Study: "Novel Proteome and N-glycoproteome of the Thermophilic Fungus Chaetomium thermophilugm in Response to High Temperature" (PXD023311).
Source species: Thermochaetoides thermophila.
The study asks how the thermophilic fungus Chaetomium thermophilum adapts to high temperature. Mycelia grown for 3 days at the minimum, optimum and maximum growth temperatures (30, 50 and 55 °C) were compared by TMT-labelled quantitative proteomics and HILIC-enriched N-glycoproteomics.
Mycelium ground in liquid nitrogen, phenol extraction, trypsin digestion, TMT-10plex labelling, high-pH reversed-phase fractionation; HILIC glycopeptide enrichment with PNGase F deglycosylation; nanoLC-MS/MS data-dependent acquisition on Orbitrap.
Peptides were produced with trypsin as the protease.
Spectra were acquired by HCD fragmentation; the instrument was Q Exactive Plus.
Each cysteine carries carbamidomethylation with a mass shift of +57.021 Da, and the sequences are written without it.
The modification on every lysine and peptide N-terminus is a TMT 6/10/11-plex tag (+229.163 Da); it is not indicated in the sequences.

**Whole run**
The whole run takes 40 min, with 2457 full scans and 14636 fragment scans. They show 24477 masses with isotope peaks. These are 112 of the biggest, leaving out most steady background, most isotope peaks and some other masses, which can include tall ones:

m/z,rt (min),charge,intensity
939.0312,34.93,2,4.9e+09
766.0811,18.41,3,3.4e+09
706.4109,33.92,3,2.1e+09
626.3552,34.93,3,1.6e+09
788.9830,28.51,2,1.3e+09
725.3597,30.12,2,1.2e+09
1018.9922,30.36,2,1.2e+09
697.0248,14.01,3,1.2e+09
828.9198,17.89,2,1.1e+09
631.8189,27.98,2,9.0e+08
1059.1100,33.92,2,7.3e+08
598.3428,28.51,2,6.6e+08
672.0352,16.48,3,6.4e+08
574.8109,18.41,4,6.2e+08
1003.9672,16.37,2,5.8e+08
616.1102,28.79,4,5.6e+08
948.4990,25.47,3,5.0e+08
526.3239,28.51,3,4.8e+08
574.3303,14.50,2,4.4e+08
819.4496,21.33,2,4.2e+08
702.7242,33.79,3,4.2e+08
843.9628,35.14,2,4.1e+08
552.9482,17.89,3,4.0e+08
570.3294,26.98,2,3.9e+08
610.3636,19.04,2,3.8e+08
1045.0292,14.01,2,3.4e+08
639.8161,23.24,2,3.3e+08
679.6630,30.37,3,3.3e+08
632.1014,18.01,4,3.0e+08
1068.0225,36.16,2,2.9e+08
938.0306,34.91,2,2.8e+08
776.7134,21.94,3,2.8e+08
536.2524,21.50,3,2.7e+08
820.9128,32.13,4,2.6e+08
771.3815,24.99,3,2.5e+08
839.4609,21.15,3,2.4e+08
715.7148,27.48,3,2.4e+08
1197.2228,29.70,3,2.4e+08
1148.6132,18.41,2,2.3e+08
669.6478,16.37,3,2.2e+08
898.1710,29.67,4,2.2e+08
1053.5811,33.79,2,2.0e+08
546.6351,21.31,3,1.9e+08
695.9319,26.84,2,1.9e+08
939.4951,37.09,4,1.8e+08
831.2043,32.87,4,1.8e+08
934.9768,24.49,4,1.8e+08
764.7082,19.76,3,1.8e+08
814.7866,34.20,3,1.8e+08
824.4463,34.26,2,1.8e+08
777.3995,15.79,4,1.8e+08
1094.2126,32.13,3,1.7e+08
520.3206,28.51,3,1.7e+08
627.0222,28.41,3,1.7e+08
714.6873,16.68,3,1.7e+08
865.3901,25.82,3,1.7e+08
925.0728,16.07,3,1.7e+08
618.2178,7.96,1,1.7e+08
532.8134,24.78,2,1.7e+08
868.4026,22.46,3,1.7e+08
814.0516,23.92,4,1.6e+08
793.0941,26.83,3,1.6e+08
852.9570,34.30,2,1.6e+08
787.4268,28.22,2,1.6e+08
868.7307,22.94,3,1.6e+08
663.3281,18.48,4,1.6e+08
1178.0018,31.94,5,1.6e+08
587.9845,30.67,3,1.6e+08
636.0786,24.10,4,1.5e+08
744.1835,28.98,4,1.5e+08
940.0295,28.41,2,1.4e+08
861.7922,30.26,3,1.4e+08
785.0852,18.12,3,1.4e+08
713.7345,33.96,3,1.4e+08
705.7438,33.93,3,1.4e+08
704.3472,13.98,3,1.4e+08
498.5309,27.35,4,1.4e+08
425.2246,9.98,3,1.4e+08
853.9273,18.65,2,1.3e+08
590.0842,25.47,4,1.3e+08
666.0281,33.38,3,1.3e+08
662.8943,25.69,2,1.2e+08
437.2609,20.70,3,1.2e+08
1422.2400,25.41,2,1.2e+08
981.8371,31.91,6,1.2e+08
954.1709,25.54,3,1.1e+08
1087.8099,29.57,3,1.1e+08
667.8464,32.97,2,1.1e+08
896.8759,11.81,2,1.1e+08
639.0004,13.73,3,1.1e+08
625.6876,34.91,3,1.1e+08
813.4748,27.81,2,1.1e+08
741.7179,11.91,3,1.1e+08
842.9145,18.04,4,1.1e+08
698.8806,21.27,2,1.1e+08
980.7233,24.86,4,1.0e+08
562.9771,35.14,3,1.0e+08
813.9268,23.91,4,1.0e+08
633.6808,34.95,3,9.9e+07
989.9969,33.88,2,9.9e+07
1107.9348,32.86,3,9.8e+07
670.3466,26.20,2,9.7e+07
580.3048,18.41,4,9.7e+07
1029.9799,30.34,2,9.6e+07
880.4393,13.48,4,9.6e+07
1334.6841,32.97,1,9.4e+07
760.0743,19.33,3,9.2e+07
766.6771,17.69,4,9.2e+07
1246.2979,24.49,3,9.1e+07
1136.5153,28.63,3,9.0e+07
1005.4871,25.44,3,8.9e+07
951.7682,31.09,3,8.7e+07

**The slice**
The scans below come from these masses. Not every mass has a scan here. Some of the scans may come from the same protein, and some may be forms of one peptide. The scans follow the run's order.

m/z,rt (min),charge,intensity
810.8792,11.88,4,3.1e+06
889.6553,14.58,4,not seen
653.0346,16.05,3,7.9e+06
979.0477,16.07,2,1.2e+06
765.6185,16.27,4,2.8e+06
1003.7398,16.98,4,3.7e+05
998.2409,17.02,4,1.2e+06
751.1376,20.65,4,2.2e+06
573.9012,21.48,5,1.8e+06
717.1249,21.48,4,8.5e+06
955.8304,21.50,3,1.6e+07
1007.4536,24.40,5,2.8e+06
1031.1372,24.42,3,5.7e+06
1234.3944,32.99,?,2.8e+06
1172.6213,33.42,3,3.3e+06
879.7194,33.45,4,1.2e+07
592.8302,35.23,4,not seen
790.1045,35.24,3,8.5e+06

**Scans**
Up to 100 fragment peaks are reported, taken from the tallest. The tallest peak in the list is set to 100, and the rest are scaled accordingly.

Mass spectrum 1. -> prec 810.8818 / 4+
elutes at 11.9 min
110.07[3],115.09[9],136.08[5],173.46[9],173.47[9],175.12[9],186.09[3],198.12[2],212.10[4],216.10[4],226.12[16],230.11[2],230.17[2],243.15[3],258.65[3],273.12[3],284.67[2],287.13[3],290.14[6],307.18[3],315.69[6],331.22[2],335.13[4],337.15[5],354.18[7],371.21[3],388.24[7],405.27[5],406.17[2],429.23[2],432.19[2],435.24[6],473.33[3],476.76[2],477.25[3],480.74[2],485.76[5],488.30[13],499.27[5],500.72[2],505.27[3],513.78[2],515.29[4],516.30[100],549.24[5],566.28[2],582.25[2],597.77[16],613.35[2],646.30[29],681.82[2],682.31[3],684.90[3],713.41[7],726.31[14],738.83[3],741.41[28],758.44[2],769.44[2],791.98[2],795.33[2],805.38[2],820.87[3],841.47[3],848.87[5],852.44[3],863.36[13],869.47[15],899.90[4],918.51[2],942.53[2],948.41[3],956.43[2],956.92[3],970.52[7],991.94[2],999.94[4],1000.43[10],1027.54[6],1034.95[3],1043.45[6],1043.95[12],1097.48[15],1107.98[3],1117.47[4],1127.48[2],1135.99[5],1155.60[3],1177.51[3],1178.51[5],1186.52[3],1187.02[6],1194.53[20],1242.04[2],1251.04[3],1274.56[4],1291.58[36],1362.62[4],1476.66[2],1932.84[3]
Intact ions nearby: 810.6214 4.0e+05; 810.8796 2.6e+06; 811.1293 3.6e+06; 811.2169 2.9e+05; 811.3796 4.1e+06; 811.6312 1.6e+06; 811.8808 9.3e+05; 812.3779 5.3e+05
Marked peaks: 175.12 = y1 +R; 290.14 = y2 +D; 582.25 = y4 +YE; 726.31 = y6 +GS; 863.36 = y7 +H; 432.19 = y7++; 1000.43 = y8 +H; 500.72 = y8++; 1097.48 = y9 +P; 549.24 = y9++; 1194.53 = y10 +P; 597.77 = y10++; 1291.58 = y11 +P; 646.30 = y11++; 1362.62 = y12 +A; 681.82 = y12++; 1476.66 = y13 +N; 738.83 = y13++; 848.87 = y15++ +GY; 956.43 = y17++ +NT; 999.94 = y18++ +S; 1043.45 = y19++ +S; 1135.99 = y21++ +GQ; 1186.52 = y22++ +T; 331.22 = b1 +T; 388.24 = b2 +G; 516.30 = b3 +Q; 613.35 = b4 +P; 741.41 = b5 +Q; 869.47 = b6 +Q; 970.52 = b7 +T; 1027.54 = b8 +G; 1155.60 = b9 +Q; 273.12 = y2-NH3; 1274.56 = y11-NH3; 1034.95 = y19-NH3++; 1127.48 = y21-NH3++; 1242.04 = y23-NH3++; 499.27 = b3-NH3; 852.44 = b6-NH3; 488.30 = a3; 713.41 = a5; 841.47 = a6; 186.09 = int(GQ); 198.12 = int(QP-CO); 212.10 = int(QT-H2O); 216.10 = int(QS); 226.12 = int(QP); 230.11 = int(QT); 287.13 = int(QTG); 335.13 = int(GYN); 354.18 = int(QPQ); 406.17 = int(GYNA); 429.23 = int(PPPH); 566.28 = int(PPPHH); 110.07 = imm H; 136.08 = imm Y; 230.17 = tag ion; 682.31 = y12++ isotope; 956.92 = y17++ isotope; 1043.95 = y19++ isotope; 1187.02 = y22++ isotope
First choice: TGQPQQTGQSSNTGYNAPPPHHGSYEDR
Match probability: 0.99
From: RRM domain-containing protein (CTHT_0048550, G0SB16, Chaetomium thermophilum)

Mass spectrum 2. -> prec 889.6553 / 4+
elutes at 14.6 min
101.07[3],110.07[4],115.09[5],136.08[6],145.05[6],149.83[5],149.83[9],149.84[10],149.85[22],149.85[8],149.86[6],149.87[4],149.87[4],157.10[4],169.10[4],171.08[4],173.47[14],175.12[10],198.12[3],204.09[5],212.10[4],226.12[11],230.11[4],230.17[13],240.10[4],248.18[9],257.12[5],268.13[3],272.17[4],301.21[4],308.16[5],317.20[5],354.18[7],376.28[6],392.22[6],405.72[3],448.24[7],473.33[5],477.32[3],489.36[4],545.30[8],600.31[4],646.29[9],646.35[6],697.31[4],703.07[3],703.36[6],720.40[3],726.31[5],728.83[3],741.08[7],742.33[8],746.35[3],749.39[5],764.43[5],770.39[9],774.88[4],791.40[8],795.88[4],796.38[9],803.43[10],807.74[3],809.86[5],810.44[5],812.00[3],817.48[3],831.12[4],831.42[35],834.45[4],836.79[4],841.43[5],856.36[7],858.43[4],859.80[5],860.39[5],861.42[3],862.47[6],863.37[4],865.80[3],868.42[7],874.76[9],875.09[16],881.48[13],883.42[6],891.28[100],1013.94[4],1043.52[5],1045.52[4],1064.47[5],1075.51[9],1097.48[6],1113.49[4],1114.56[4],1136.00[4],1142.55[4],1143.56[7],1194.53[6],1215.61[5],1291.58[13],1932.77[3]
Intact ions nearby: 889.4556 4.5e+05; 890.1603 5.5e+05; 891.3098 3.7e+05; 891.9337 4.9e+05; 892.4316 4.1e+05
Against scan 1, this peptide measures about 315.09 Da heavier. Shared peaks include that scan's y1, y6, y7, y9, y10, y11, y11++ and y21++.
Marked peaks: 175.12 = y1 +R; 726.31 = y6; 863.37 = y7 +H; 1097.48 = y9 +PH; 1194.53 = y10 +P; 1291.58 = y11 +P; 646.29 = y11++; 1136.00 = y21++; 317.20 = b1 +S; 545.30 = b3 +PM; 646.35 = b4 +T; 703.36 = b5 +G; 831.42 = b6 +Q; 803.43 = a6; 101.07 = imm Q; 110.07 = imm H; 136.08 = imm Y; 230.17 = tag ion
First choice: SPMTGQPQQTGQSSNTGYNAPPPHHGSYEDR
Match probability: 0.90
From: RRM domain-containing protein (CTHT_0048550, G0SB16, Chaetomium thermophilum)

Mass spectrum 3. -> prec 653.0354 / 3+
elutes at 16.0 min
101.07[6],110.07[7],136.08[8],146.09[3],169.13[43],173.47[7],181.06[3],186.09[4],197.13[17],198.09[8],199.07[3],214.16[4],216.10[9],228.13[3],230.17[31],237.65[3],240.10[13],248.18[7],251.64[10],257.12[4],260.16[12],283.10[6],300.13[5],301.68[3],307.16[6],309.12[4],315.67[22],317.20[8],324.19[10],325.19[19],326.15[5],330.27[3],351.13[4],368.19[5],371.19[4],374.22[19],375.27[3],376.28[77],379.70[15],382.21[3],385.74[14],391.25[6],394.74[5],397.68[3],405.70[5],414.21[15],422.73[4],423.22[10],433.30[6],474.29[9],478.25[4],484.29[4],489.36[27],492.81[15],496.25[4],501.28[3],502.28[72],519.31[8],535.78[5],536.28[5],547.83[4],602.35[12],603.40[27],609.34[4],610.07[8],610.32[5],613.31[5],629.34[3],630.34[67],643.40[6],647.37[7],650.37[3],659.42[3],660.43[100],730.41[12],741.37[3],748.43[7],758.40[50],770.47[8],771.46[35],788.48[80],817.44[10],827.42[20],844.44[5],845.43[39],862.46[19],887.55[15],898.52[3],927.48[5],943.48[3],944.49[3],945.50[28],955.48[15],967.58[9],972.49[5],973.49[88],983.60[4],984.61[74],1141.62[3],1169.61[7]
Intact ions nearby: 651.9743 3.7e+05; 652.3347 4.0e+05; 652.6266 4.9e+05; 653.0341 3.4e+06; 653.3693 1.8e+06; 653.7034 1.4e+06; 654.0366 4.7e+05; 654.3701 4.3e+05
Marked peaks: 376.28 = y1 +K; 489.36 = y2 +I; 603.40 = y3 +N; 660.43 = y4 +G; 788.48 = y5 +Q; 394.74 = y5++; 887.55 = y6 +V; 984.61 = y7 +P; 492.81 = y7++; 317.20 = b1 +S; 374.22 = b2 +G; 502.28 = b3 +Q; 630.34 = b4 +Q; 758.40 = b5 +Q; 845.43 = b6 +S; 973.49 = b7 +Q; 1169.61 = b9 +PV; 643.40 = y4-NH3; 771.46 = y5-NH3; 967.58 = y7-NH3; 484.29 = y7-NH3++; 613.31 = b4-NH3; 741.37 = b5-NH3; 827.42 = b6-H2O; 955.48 = b7-H2O; 474.29 = a3; 602.35 = a4; 730.41 = a5; 817.44 = a6; 945.50 = a7; 1141.62 = a9; 169.13 = int(PV-CO); 186.09 = int(GQ); 197.13 = int(PV); 198.09 = int(QS-H2O); 216.10 = int(QS); 228.13 = int(VQ); 257.12 = int(QQ); 300.13 = int(QGN); 325.19 = int(QPV); 382.21 = int(PVQG); 496.25 = int(PVQGN); 609.34 = int(PVQGNI); 101.07 = imm Q; 230.17 = tag ion
First choice: SGQQQSQPVQGNIK
Match probability: 0.99
From: Amidophosphoribosyltransferase-like protein (CTHT_0065840, G0SGC6, Chaetomium thermophilum)

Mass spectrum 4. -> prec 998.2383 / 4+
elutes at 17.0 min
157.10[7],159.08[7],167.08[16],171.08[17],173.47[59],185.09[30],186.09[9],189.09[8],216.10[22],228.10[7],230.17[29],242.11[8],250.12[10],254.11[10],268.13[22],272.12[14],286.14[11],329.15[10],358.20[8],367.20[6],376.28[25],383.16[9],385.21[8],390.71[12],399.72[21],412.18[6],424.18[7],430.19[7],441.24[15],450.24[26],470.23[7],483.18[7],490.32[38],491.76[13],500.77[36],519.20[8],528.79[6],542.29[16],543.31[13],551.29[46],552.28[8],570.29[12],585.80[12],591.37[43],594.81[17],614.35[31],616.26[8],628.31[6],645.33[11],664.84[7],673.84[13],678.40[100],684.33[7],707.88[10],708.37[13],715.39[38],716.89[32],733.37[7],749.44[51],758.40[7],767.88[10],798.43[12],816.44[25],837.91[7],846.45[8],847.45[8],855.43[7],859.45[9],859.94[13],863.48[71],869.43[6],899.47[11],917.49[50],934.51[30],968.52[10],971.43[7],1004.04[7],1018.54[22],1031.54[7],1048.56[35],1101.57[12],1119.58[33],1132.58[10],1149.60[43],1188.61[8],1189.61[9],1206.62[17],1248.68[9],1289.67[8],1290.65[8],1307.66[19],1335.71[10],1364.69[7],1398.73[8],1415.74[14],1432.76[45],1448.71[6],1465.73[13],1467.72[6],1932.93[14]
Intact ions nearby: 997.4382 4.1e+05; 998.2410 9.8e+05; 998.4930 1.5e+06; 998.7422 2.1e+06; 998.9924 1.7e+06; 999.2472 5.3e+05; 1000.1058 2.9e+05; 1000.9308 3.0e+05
Marked peaks: 376.28 = y1 +K; 490.32 = y2 +N; 591.37 = y3 +T; 678.40 = y4 +S; 749.44 = y5 +A; 863.48 = y6 +N; 934.51 = y7 +A; 1048.56 = y8 +N; 1149.60 = y9 +T; 1248.68 = y10 +V; 1335.71 = y11 +S; 1432.76 = y12 +P; 716.89 = y12++; 859.45 = y15++ +PST; 543.31 = b3 +QNA; 614.35 = b4 +A; 715.39 = b5 +T; 816.44 = b6 +T; 917.49 = b7 +T; 1018.54 = b8 +T; 1119.58 = b9 +T; 1206.62 = b10 +S; 1307.66 = b11 +T; 1364.69 = b12 +G; 1465.73 = b13 +T; 846.45 = y6-NH3; 1031.54 = y8-NH3; 1132.58 = y9-NH3; 1415.74 = y12-NH3; 707.88 = y12-H2O++; 708.37 = y12-NH3++; 758.40 = y13-H2O++; 798.43 = b6-H2O; 899.47 = b7-H2O; 1101.57 = b9-H2O; 1188.61 = b10-H2O; 1289.67 = b11-H2O; 1290.65 = b11-NH3; 1448.71 = b13-NH3; 157.10 = int(PS-CO); 159.08 = int(TG); 167.08 = int(PS-H2O); 171.08 = int(TS-H2O); 185.09 = int(PS); 186.09 = int(NA); 189.09 = int(TS); 216.10 = int(TN); 268.13 = int(PST-H2O); 286.14 = int(PST); 385.21 = int(TPSV); 470.23 = int(PSTPS); 570.29 = int(PSVTNA); 230.17 = tag ion; 859.94 = y15++ isotope; 1189.61 = b10-H2O isotope
First choice: QNAATTTTTSTGTSTTSTNTDPSTPSVTNANASTNK
Match probability: 0.99
From: Nuclear rim protein 1 (CTHT_0030390, G0S3R9, Chaetomium thermophilum)

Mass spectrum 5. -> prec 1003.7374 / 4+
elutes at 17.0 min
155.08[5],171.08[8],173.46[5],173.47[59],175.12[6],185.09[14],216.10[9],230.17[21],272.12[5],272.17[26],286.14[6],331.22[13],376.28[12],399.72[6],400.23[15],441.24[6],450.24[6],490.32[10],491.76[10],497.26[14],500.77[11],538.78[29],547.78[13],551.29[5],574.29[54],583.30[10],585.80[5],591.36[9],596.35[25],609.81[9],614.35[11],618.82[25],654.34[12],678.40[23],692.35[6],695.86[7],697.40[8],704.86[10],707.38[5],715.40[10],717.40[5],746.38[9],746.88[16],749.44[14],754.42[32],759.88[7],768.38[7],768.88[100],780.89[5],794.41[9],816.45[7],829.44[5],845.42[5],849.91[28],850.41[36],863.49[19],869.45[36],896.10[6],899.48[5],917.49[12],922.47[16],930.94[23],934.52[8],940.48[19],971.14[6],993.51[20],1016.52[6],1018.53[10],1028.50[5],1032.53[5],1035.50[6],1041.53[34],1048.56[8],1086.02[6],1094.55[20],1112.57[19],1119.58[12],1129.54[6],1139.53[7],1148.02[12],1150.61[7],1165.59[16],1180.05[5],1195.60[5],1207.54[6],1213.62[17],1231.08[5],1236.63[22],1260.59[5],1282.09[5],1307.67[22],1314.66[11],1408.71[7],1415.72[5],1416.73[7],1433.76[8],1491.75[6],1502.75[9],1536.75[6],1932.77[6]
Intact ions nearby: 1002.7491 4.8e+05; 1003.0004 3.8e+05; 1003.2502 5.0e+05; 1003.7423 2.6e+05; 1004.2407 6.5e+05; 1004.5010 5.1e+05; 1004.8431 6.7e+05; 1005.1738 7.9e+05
Relative to scan 4, this peptide measures about 22.00 Da heavier. Recurring here: that scan's y1, y2, y3, y4, y5, y6, y7 and y8.
Marked peaks: 376.28 = y1 +K; 490.32 = y2 +N; 591.36 = y3 +T; 678.40 = y4 +S; 749.44 = y5 +A; 863.49 = y6 +N; 934.52 = y7 +A; 1048.56 = y8 +N; 1035.50 = y18++; 1086.02 = y19++ +T; 1129.54 = y20++ +S; 1180.05 = y21++ +T; 614.35 = b4; 715.40 = b5 +T; 816.45 = b6 +T; 917.49 = b7 +T; 1018.53 = b8 +T; 1119.58 = b9 +T; 1307.67 = b11 +ST; 899.48 = b7-H2O; 230.17 = tag ion
First choice: QNAATTTTTSTGTSTTSTNTDPSTPSVTNANASTNK, carrying a sodium ion in place of a proton (+21.982 Da) at an undetermined site
Match probability: 0.90
From: Nuclear rim protein 1 (CTHT_0030390, G0S3R9, Chaetomium thermophilum)

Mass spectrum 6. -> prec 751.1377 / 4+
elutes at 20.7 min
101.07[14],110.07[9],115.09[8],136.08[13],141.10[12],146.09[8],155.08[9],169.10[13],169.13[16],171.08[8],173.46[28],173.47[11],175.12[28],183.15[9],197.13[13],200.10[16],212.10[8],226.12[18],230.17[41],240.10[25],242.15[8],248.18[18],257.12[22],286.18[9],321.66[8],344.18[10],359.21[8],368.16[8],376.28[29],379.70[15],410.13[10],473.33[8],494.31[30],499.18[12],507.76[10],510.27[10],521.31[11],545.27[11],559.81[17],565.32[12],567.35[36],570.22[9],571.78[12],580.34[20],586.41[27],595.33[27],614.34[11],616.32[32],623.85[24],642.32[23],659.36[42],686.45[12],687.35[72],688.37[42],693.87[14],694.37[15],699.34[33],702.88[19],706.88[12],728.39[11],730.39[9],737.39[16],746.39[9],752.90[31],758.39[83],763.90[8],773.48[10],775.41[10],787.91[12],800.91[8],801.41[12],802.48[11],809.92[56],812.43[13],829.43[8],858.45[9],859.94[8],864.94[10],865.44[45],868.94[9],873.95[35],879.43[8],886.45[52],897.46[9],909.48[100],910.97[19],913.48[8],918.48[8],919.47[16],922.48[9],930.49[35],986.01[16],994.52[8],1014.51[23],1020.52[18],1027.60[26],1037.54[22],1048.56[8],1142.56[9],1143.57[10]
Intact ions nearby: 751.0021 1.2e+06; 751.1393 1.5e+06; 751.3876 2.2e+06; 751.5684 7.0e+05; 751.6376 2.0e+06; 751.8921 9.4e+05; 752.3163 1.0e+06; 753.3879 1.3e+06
Marked peaks: 175.12 = y1 +R; 686.45 = y4 +PGK; 773.48 = y5 +S; 494.31 = y7++ +TL; 580.34 = y9++ +GD; 623.85 = y10++ +S; 752.90 = y12++ +EE; 809.92 = y13++ +N; 873.95 = y14++ +Q; 930.49 = y15++ +L; 994.52 = y16++ +Q; 359.21 = b1 +E; 616.32 = b3 +EQ; 687.35 = b4 +A; 758.39 = b5 +A; 886.45 = b6 +Q; 1014.51 = b7 +Q; 1142.56 = b8 +Q; 800.91 = y13-H2O++; 801.41 = y13-NH3++; 864.94 = y14-H2O++; 865.44 = y14-NH3++; 986.01 = y16-NH3++; 659.36 = a4; 730.39 = a5; 858.45 = a6; 101.07 = imm Q; 230.17 = tag ion; 1143.57 = b8 isotope
First choice: EEQAAQQQLQNEESGDTLSPGKR
Match probability: 0.99
From: Protein YOP1 (CTHT_0044680, G0S961, Chaetomium thermophilum)

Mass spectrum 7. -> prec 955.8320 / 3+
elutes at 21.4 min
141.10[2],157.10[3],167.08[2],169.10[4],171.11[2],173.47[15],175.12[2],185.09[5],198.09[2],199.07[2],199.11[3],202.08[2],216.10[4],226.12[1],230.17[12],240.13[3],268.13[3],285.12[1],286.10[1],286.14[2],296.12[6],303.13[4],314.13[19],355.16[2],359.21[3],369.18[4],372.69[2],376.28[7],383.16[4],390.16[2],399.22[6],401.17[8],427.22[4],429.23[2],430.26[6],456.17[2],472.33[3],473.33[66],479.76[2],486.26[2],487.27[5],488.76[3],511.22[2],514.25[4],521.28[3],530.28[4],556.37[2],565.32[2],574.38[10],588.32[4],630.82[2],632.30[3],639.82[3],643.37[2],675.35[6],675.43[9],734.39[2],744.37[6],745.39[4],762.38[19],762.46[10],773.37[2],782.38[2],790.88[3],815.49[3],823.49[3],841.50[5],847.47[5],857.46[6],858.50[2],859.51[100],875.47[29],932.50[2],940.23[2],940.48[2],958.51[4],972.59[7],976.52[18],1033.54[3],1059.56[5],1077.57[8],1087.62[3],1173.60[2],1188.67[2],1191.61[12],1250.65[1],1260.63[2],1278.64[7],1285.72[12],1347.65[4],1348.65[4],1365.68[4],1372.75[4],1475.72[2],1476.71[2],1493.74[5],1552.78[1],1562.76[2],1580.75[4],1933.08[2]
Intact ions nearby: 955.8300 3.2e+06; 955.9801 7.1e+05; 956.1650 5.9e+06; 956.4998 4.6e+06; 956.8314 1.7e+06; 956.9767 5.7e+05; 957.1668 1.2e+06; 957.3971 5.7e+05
Marked peaks: 376.28 = y1 +K; 473.33 = y2 +P; 574.38 = y3 +T; 675.43 = y4 +T; 762.46 = y5 +S; 859.51 = y6 +P; 430.26 = y6++; 972.59 = y7 +L; 1087.62 = y8 +D; 1188.67 = y9 +T; 1285.72 = y10 +P; 643.37 = y10++; 1372.75 = y11 +S; 359.21 = b1 +E; 487.27 = b2 +Q; 588.32 = b3 +T; 675.35 = b4 +S; 762.38 = b5 +S; 875.47 = b6 +I; 976.52 = b7 +T; 1077.57 = b8 +T; 1191.61 = b9 +N; 1278.64 = b10 +S; 1365.68 = b11 +S; 1580.75 = b13 +QS; 556.37 = y3-H2O; 841.50 = y6-H2O; 744.37 = b5-H2O; 857.46 = b6-H2O; 958.51 = b7-H2O; 1059.56 = b8-H2O; 1173.60 = b9-H2O; 1260.63 = b10-H2O; 1347.65 = b11-H2O; 1348.65 = b11-NH3; 1475.72 = b12-H2O; 1476.71 = b12-NH3; 1562.76 = b13-H2O; 734.39 = a5; 847.47 = a6; 1250.65 = a10; 1552.78 = a13; 157.10 = int(SP-CO); 167.08 = int(SP-H2O); 171.11 = int(PT-CO); 185.09 = int(SP); 198.09 = int(TN-H2O); 199.11 = int(PT); 202.08 = int(NS); 216.10 = int(TN); 268.13 = int(SPT-H2O); 285.12 = int(TNS-H2O); 286.14 = int(SPT); 296.12 = int(PTD-H2O); 303.13 = int(TNS); 314.13 = int(PTD); 390.16 = int(TNSS); 399.22 = int(LPST); 401.17 = int(SPTD); 427.22 = int(PTDL); 230.17 = tag ion
First choice: EQTSSITTNSSQSPTDLPSTTPK
Match probability: 0.99
From: DUF1776-domain-containing protein (CTHT_0059220, G0SD76, Chaetomium thermophilum)

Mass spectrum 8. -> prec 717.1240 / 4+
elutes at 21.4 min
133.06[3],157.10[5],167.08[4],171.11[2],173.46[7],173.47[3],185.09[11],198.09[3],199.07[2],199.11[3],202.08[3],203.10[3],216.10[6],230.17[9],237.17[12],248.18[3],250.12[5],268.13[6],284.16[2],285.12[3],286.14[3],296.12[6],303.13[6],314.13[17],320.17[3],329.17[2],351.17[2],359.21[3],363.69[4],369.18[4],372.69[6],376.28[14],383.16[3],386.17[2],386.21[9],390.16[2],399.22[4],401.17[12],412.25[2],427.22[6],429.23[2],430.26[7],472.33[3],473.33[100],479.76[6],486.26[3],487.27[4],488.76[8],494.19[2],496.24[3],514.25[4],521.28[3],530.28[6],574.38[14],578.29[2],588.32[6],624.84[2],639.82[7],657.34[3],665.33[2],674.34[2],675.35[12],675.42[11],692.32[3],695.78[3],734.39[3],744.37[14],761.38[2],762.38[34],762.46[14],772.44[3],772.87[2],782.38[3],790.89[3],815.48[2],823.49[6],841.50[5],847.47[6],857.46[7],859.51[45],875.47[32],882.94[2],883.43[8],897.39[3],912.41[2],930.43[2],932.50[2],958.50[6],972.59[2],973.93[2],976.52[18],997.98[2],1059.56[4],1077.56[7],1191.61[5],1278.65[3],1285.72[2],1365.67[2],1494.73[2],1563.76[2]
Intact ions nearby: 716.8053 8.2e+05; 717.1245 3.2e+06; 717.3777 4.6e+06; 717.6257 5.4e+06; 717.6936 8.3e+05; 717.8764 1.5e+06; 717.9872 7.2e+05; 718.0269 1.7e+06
The same neutral mass as scan 7, at another charge and at about the same time. The peaks in common include that scan's y2, y3, y4, y5, y6, y6++, y7 and y10.
Marked peaks: 376.28 = y1 +K; 473.33 = y2 +P; 237.17 = y2++; 574.38 = y3 +T; 675.42 = y4 +T; 762.46 = y5 +S; 859.51 = y6 +P; 430.26 = y6++; 972.59 = y7 +L; 1285.72 = y10 +PTD; 359.21 = b1 +E; 487.27 = b2 +Q; 588.32 = b3 +T; 675.35 = b4 +S; 762.38 = b5 +S; 875.47 = b6 +I; 976.52 = b7 +T; 1077.56 = b8 +T; 1191.61 = b9 +N; 1278.65 = b10 +S; 1365.67 = b11 +S; 841.50 = y6-H2O; 657.34 = b4-H2O; 744.37 = b5-H2O; 857.46 = b6-H2O; 958.50 = b7-H2O; 1059.56 = b8-H2O; 734.39 = a5; 847.47 = a6; 157.10 = int(SP-CO); 167.08 = int(SP-H2O); 171.11 = int(PT-CO); 185.09 = int(SP); 198.09 = int(TN-H2O); 199.11 = int(PT); 202.08 = int(NS); 203.10 = int(TT); 216.10 = int(TN); 268.13 = int(SPT-H2O); 285.12 = int(TNS-H2O); 286.14 = int(SPT); 296.12 = int(PTD-H2O); 303.13 = int(TNS); 314.13 = int(PTD); 390.16 = int(TNSS); 399.22 = int(LPST); 401.17 = int(SPTD); 427.22 = int(PTDL); 230.17 = tag ion
First choice: EQTSSITTNSSQSPTDLPSTTPK
Match probability: 0.99
From: DUF1776-domain-containing protein (CTHT_0059220, G0SD76, Chaetomium thermophilum)

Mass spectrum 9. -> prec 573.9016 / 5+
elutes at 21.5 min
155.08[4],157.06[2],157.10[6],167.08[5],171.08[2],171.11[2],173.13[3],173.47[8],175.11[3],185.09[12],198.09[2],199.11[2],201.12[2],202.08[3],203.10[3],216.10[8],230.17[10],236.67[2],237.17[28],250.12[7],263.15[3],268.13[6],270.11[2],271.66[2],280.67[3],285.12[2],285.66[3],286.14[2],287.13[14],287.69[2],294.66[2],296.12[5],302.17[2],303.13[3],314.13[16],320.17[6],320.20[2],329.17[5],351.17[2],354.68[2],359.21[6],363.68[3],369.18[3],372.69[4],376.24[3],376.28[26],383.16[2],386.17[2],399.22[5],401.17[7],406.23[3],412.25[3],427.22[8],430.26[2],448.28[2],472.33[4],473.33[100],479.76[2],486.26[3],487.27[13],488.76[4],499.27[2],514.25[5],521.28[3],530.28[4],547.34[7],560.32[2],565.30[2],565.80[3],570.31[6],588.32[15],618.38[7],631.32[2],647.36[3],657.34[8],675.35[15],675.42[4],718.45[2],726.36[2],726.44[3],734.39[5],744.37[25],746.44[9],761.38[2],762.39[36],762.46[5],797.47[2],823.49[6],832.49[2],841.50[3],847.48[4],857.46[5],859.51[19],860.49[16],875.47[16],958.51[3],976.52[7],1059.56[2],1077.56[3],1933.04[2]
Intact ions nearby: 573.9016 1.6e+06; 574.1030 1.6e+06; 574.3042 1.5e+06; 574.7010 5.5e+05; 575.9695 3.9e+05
Same neutral mass as scan 7, at another charge and at about the same time. Shared peaks include that scan's b7, b8, y1, y2, y4, y5, y6 and y6++.
Marked peaks: 376.28 = y1 +K; 473.33 = y2 +P; 237.17 = y2++; 287.69 = y3++ +T; 675.42 = y4 +T; 762.46 = y5 +S; 859.51 = y6 +P; 430.26 = y6++; 359.21 = b1 +E; 487.27 = b2 +Q; 588.32 = b3 +T; 675.35 = b4 +S; 762.39 = b5 +S; 875.47 = b6 +I; 976.52 = b7 +T; 1077.56 = b8 +T; 841.50 = y6-H2O; 657.34 = b4-H2O; 744.37 = b5-H2O; 857.46 = b6-H2O; 958.51 = b7-H2O; 1059.56 = b8-H2O; 560.32 = a3; 734.39 = a5; 847.48 = a6; 157.10 = int(SP-CO); 167.08 = int(SP-H2O); 171.11 = int(PT-CO); 173.13 = int(SI-CO); 175.11 = int(TT-CO); 185.09 = int(SP); 198.09 = int(TN-H2O); 199.11 = int(PT); 201.12 = int(SI); 202.08 = int(NS); 203.10 = int(TT); 216.10 = int(TN); 268.13 = int(SPT-H2O); 285.12 = int(TNS-H2O); 286.14 = int(SPT); 296.12 = int(PTD-H2O); 302.17 = int(SIT); 303.13 = int(TNS); 314.13 = int(PTD); 399.22 = int(LPST); 401.17 = int(SPTD); 427.22 = int(PTDL); 230.17 = tag ion
First choice: EQTSSITTNSSQSPTDLPSTTPK
Match probability: 0.99
From: DUF1776-domain-containing protein (CTHT_0059220, G0SD76, Chaetomium thermophilum)

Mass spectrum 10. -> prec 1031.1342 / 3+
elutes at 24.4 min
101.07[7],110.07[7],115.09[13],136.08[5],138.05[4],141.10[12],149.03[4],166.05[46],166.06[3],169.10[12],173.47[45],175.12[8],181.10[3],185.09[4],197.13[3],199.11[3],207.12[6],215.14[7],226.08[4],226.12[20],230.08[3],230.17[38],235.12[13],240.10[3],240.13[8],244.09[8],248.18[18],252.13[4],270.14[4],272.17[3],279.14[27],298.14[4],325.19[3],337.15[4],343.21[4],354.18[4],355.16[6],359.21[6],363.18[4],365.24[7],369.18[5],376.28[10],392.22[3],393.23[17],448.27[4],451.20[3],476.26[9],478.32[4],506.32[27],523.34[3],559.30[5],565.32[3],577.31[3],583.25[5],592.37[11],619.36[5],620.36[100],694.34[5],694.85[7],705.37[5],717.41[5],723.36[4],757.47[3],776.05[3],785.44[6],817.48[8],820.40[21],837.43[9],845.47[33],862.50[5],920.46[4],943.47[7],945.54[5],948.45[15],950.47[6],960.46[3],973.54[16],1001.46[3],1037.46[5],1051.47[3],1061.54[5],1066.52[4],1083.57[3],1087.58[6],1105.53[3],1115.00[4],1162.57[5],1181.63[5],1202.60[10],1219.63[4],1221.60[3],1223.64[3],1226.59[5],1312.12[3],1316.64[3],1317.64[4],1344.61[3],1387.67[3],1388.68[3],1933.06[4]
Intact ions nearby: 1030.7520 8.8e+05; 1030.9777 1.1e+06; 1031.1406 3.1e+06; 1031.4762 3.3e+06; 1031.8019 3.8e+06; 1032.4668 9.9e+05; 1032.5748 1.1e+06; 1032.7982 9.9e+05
Marked peaks: 166.05 = y1 +M[Oxidation]; 279.14 = y2 +I; 1226.59 = y11; 393.23 = b1 +Y; 506.32 = b2 +L; 620.36 = b3 +N; 717.41 = b4 +P; 845.47 = b5 +Q; 973.54 = b6 +Q; 1087.58 = b7 +N; 1202.60 = b8 +D; 1316.64 = b9 +N; 1387.67 = b10 +A; 215.14 = y2-CH4SO; 365.24 = a1; 478.32 = a2; 592.37 = a3; 817.48 = a5; 945.54 = a6; 325.19 = int(LNP); 354.18 = int(PQQ); 363.18 = int(PHAG); 451.20 = int(TDPH); 476.26 = int(PHAGL); 577.31 = int(PHAGLT); 583.25 = int(PQQND); 101.07 = imm Q; 110.07 = imm H; 136.08 = imm Y; 230.17 = tag ion; 1317.64 = b9 isotope; 1388.68 = b10 isotope
First choice: YLNPQQNDNAM[Oxidation]DTDPHAGLTQDQIM[Oxidation]
Match probability: 0.99
From: RRM domain-containing protein (CTHT_0048550, G0SB16, Chaetomium thermophilum)

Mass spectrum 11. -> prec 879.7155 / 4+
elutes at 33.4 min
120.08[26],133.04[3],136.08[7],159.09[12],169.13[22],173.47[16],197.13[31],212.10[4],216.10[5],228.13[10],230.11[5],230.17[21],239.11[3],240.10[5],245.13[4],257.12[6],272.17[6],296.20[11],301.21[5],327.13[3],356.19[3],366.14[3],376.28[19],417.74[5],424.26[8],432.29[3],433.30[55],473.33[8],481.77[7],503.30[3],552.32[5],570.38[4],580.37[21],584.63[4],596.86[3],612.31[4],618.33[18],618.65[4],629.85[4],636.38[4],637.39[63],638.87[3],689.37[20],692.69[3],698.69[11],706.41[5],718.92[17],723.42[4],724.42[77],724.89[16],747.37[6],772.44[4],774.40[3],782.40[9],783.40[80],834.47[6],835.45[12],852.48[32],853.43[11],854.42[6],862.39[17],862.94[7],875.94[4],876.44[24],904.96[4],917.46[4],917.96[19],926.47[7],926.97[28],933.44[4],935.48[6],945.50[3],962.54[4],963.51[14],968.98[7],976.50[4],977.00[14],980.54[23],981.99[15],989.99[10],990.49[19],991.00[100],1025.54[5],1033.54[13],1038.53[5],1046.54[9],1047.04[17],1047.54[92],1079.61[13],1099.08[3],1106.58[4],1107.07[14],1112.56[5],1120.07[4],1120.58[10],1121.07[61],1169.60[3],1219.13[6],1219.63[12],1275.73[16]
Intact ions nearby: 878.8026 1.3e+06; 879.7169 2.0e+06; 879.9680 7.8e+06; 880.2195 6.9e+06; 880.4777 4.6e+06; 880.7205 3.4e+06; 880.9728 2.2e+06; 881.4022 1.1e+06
Marked peaks: 376.28 = y1 +K; 433.30 = y2 +G; 580.37 = y3 +F; 637.39 = y4 +G; 724.42 = y5 +S; 852.48 = y6 +Q; 980.54 = y7 +Q; 1079.61 = y8 +V; 1275.73 = y10 +PV; 1033.54 = y16++; 301.21 = b1 +A; 503.30 = b3 +TT; 618.33 = b4 +D; 747.37 = b5 +E; 862.39 = b6 +D; 933.44 = b7 +A; 689.37 = b9++ +SK; 724.89 = b10++ +A; 782.40 = b11++ +N[Deamidated]; 989.99 = b14++ +WTQ; 1046.54 = b15++ +L; 1120.07 = b16++ +F; 706.41 = y5-H2O; 834.47 = y6-H2O; 835.45 = y6-NH3; 417.74 = y6-H2O++; 963.51 = y7-NH3; 481.77 = y7-H2O++; 629.85 = y10-NH3++; 296.20 = int(PVV); 356.19 = int(VQQ); 424.26 = int(PVVQ); 552.32 = int(PVVQQ); 120.08 = imm F; 159.09 = imm W; 230.17 = tag ion; 990.49 = b14++ isotope; 991.00 = b14++ 2nd isotope; 1047.04 = b15++ isotope; 1047.54 = b15++ 2nd isotope; 1120.58 = b16++ isotope; 1121.07 = b16++ 2nd isotope
First choice: ATTDEDASKAN[Deamidated]WTQLFPVVQQSGFGK at M+2
Match probability: 0.85
From: Copper acquisition factor BIM1-like domain-containing protein (CTHT_0039950, G0S8Q3, Chaetomium thermophilum)

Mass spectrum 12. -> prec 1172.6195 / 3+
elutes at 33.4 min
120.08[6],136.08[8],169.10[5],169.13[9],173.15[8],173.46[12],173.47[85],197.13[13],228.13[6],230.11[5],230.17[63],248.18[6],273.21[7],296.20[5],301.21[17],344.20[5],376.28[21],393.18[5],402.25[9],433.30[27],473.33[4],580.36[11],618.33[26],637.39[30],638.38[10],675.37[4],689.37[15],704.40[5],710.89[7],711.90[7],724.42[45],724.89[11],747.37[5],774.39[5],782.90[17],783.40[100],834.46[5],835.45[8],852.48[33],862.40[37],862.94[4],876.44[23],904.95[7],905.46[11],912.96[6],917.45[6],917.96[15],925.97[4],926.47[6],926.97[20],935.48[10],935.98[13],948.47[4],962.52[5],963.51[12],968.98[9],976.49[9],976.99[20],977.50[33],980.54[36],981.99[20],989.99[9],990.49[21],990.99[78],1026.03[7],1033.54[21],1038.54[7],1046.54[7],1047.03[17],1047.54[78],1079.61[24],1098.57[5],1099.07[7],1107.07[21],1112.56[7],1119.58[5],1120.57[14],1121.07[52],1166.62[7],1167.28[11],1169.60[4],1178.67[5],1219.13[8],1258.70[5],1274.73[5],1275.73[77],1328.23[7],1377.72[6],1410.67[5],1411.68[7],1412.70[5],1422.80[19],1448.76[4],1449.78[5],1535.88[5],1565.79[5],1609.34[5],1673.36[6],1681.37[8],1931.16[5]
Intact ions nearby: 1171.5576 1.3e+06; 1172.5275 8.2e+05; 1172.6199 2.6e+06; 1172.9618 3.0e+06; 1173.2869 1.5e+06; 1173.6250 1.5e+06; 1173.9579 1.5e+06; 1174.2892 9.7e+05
Marked peaks: 376.28 = y1 +K; 433.30 = y2 +G; 580.36 = y3 +F; 637.39 = y4 +G; 724.42 = y5 +S; 852.48 = y6 +Q; 980.54 = y7 +Q; 1079.61 = y8 +V; 1178.67 = y9 +V; 1275.73 = y10 +P; 1422.80 = y11 +F; 711.90 = y11++; 1535.88 = y12 +L; 1033.54 = y16++; 301.21 = b1 +A; 402.25 = b2 +T; 618.33 = b4 +TD; 747.37 = b5 +E; 862.40 = b6 +D; 1377.72 = b9 +ASK; 689.37 = b9++; 1448.76 = b10 +A; 724.89 = b10++; 925.97 = b13++ +N[Deamidated]WT; 989.99 = b14++ +Q; 1046.54 = b15++ +L; 834.46 = y6-H2O; 835.45 = y6-NH3; 963.51 = y7-NH3; 1258.70 = y10-NH3; 917.45 = b13-NH3++; 273.21 = a1; 296.20 = int(PVV); 344.20 = int(FPV); 120.08 = imm F; 230.17 = tag ion; 917.96 = b13-NH3++ isotope; 926.47 = b13++ isotope; 926.97 = b13++ 2nd isotope; 990.49 = b14++ isotope; 990.99 = b14++ 2nd isotope; 1047.03 = b15++ isotope; 1047.54 = b15++ 2nd isotope; 1449.78 = b10 isotope
First choice: ATTDEDASKAN[Deamidated]WTQLFPVVQQSGFGK at M+2
Match probability: 0.80
Other contenders: ATTDEDASKANWTQ[Deamidated]LFPVVQQSGFGK at M+2 (0.05)
From: Copper acquisition factor BIM1-like domain-containing protein (CTHT_0039950, G0S8Q3, Chaetomium thermophilum)

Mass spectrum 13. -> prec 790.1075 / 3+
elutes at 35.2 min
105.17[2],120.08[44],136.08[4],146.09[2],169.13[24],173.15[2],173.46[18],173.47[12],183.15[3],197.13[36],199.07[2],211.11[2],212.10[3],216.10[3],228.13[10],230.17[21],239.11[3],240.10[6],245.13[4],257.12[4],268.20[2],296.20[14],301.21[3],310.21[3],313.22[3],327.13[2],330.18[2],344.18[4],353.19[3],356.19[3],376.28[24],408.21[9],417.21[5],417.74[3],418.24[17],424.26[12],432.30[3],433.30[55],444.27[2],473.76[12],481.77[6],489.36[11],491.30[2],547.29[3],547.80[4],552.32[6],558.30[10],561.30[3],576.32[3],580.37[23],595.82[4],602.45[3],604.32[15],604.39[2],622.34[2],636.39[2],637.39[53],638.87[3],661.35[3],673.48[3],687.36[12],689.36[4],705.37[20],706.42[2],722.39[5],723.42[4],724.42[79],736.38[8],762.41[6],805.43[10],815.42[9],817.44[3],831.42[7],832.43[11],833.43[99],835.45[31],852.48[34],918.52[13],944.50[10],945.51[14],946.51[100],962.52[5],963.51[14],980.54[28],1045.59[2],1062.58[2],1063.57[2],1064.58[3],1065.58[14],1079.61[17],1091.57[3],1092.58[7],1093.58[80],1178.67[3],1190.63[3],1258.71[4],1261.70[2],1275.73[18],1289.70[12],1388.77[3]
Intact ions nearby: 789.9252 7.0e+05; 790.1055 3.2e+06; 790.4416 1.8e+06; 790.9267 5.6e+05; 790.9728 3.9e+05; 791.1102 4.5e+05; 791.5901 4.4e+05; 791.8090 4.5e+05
Marked peaks: 376.28 = y1 +K; 433.30 = y2 +G; 580.37 = y3 +F; 637.39 = y4 +G; 724.42 = y5 +S; 852.48 = y6 +Q; 980.54 = y7 +Q; 1079.61 = y8 +V; 1178.67 = y9 +V; 1275.73 = y10 +P; 301.21 = b1 +A; 831.42 = b5; 944.50 = b6 +L; 1091.57 = b7 +F; 835.45 = y6-NH3; 417.74 = y6-H2O++; 962.52 = y7-H2O; 963.51 = y7-NH3; 481.77 = y7-H2O++; 1062.58 = y8-NH3; 1258.71 = y10-NH3; 296.20 = int(PVV); 356.19 = int(VQQ); 424.26 = int(PVVQ); 552.32 = int(PVVQQ); 120.08 = imm F; 230.17 = tag ion; 418.24 = y6-H2O++ isotope; 832.43 = b5 isotope; 833.43 = b5 2nd isotope; 945.51 = b6 isotope; 946.51 = b6 2nd isotope; 1092.58 = b7 isotope; 1093.58 = b7 2nd isotope
First choice: AN[Deamidated]WTQLFPVVQQSGFGK at M+2
Match probability: 0.70
Other contenders: ANWTQ[Deamidated]LFPVVQQSGFGK at M+2 (0.20)
From: Copper acquisition factor BIM1-like domain-containing protein (CTHT_0039950, G0S8Q3, Chaetomium thermophilum)

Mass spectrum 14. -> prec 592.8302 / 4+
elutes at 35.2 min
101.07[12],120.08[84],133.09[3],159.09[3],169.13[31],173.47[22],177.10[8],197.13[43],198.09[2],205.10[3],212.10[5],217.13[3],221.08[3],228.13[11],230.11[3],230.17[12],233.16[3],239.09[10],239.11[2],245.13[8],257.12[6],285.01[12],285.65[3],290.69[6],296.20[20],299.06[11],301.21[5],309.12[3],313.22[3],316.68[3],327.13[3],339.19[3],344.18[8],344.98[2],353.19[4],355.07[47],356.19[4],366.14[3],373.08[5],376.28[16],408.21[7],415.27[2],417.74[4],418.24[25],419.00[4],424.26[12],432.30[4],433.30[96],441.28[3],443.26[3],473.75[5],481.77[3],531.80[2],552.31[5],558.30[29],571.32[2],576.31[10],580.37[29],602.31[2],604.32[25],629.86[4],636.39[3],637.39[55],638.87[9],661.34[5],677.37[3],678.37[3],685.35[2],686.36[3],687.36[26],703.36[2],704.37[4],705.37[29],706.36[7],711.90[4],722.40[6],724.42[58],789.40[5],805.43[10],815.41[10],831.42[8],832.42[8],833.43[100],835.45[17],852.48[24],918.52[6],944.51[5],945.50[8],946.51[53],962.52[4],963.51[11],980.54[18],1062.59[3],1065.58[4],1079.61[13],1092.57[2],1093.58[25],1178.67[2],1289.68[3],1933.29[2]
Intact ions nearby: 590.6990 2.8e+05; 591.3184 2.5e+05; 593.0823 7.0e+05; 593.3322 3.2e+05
Marked peaks: 376.28 = y1 +K; 433.30 = y2 +G; 580.37 = y3 +F; 290.69 = y3++; 637.39 = y4 +G; 724.42 = y5 +S; 852.48 = y6 +Q; 980.54 = y7 +Q; 1079.61 = y8 +V; 1178.67 = y9 +V; 711.90 = y11++ +FP; 301.21 = b1 +A; 602.31 = b3 +N[Deamidated]W; 703.36 = b4 +T; 831.42 = b5 +Q; 944.51 = b6 +L; 835.45 = y6-NH3; 417.74 = y6-H2O++; 962.52 = y7-H2O; 963.51 = y7-NH3; 481.77 = y7-H2O++; 531.80 = y8-NH3++; 629.86 = y10-NH3++; 685.35 = b4-H2O; 296.20 = int(PVV); 356.19 = int(VQQ); 424.26 = int(PVVQ); 443.26 = int(FPVV); 552.31 = int(PVVQQ); 101.07 = imm Q; 120.08 = imm F; 159.09 = imm W; 230.17 = tag ion; 418.24 = y6-H2O++ isotope; 686.36 = b4-H2O isotope; 687.36 = b4-H2O 2nd isotope; 704.37 = b4 isotope; 705.37 = b4 2nd isotope; 832.42 = b5 isotope; 833.43 = b5 2nd isotope
First choice: AN[Deamidated]WTQLFPVVQQSGFGK at M+2
Match probability: 0.90
From: Copper acquisition factor BIM1-like domain-containing protein (CTHT_0039950, G0S8Q3, Chaetomium thermophilum)

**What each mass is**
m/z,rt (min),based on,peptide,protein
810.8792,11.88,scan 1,TGQPQQTGQSSNTGYNAPPPHHGSYEDR,RRM domain-containing protein (G0SB16)
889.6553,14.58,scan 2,SPMTGQPQQTGQSSNTGYNAPPPHHGSYEDR,RRM domain-containing protein (G0SB16)
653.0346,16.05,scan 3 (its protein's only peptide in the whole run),SGQQQSQPVQGNIK,Amidophosphoribosyltransferase-like protein (G0SGC6) (rests on one peptide)
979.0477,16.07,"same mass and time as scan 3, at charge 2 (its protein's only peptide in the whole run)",SGQQQSQPVQGNIK,Amidophosphoribosyltransferase-like protein (G0SGC6) (rests on one peptide)
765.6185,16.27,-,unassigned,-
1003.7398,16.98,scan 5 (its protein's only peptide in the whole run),QNAATTTTTSTGTSTTSTNTDPSTPSVTNANASTNK with a sodium ion in place of a proton (+21.982 Da) (unlocalised),Nuclear rim protein 1 (G0S3R9) (rests on one peptide)
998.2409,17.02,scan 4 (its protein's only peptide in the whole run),QNAATTTTTSTGTSTTSTNTDPSTPSVTNANASTNK,Nuclear rim protein 1 (G0S3R9) (rests on one peptide)
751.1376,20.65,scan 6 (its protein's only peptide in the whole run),EEQAAQQQLQNEESGDTLSPGKR,Protein YOP1 (G0S961) (rests on one peptide)
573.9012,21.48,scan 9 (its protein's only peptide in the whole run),EQTSSITTNSSQSPTDLPSTTPK,DUF1776-domain-containing protein (G0SD76) (rests on one peptide)
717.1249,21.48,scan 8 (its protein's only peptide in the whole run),EQTSSITTNSSQSPTDLPSTTPK,DUF1776-domain-containing protein (G0SD76) (rests on one peptide)
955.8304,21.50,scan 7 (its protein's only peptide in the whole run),EQTSSITTNSSQSPTDLPSTTPK,DUF1776-domain-containing protein (G0SD76) (rests on one peptide)
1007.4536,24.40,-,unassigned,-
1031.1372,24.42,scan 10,YLNPQQNDNAM[Oxidation]DTDPHAGLTQDQIM[Oxidation],RRM domain-containing protein (G0SB16)
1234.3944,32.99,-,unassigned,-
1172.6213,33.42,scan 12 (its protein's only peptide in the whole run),ATTDEDASKAN[Deamidated]WTQLFPVVQQSGFGK at M+2 (uncertain),Copper acquisition factor BIM1-like domain-containing protein (G0S8Q3) (rests on one peptide)
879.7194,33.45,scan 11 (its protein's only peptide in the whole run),ATTDEDASKAN[Deamidated]WTQLFPVVQQSGFGK at M+2,Copper acquisition factor BIM1-like domain-containing protein (G0S8Q3) (rests on one peptide)
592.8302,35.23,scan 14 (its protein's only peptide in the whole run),AN[Deamidated]WTQLFPVVQQSGFGK at M+2,Copper acquisition factor BIM1-like domain-containing protein (G0S8Q3) (rests on one peptide)
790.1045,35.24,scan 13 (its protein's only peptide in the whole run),AN[Deamidated]WTQLFPVVQQSGFGK at M+2 (uncertain),Copper acquisition factor BIM1-like domain-containing protein (G0S8Q3) (rests on one peptide)

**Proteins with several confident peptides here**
- Scans 1, 2 and 10: 3 peptides of RRM domain-containing protein (CTHT_0048550, G0SB16, Chaetomium thermophilum). These scans cover residues 196-226 and 590-614 of its 614 residues.
- Scans 11, 12, 13 and 14: 2 peptides of Copper acquisition factor BIM1-like domain-containing protein (CTHT_0039950, G0S8Q3, Chaetomium thermophilum). These scans cover residues 82-107 of its 230 residues.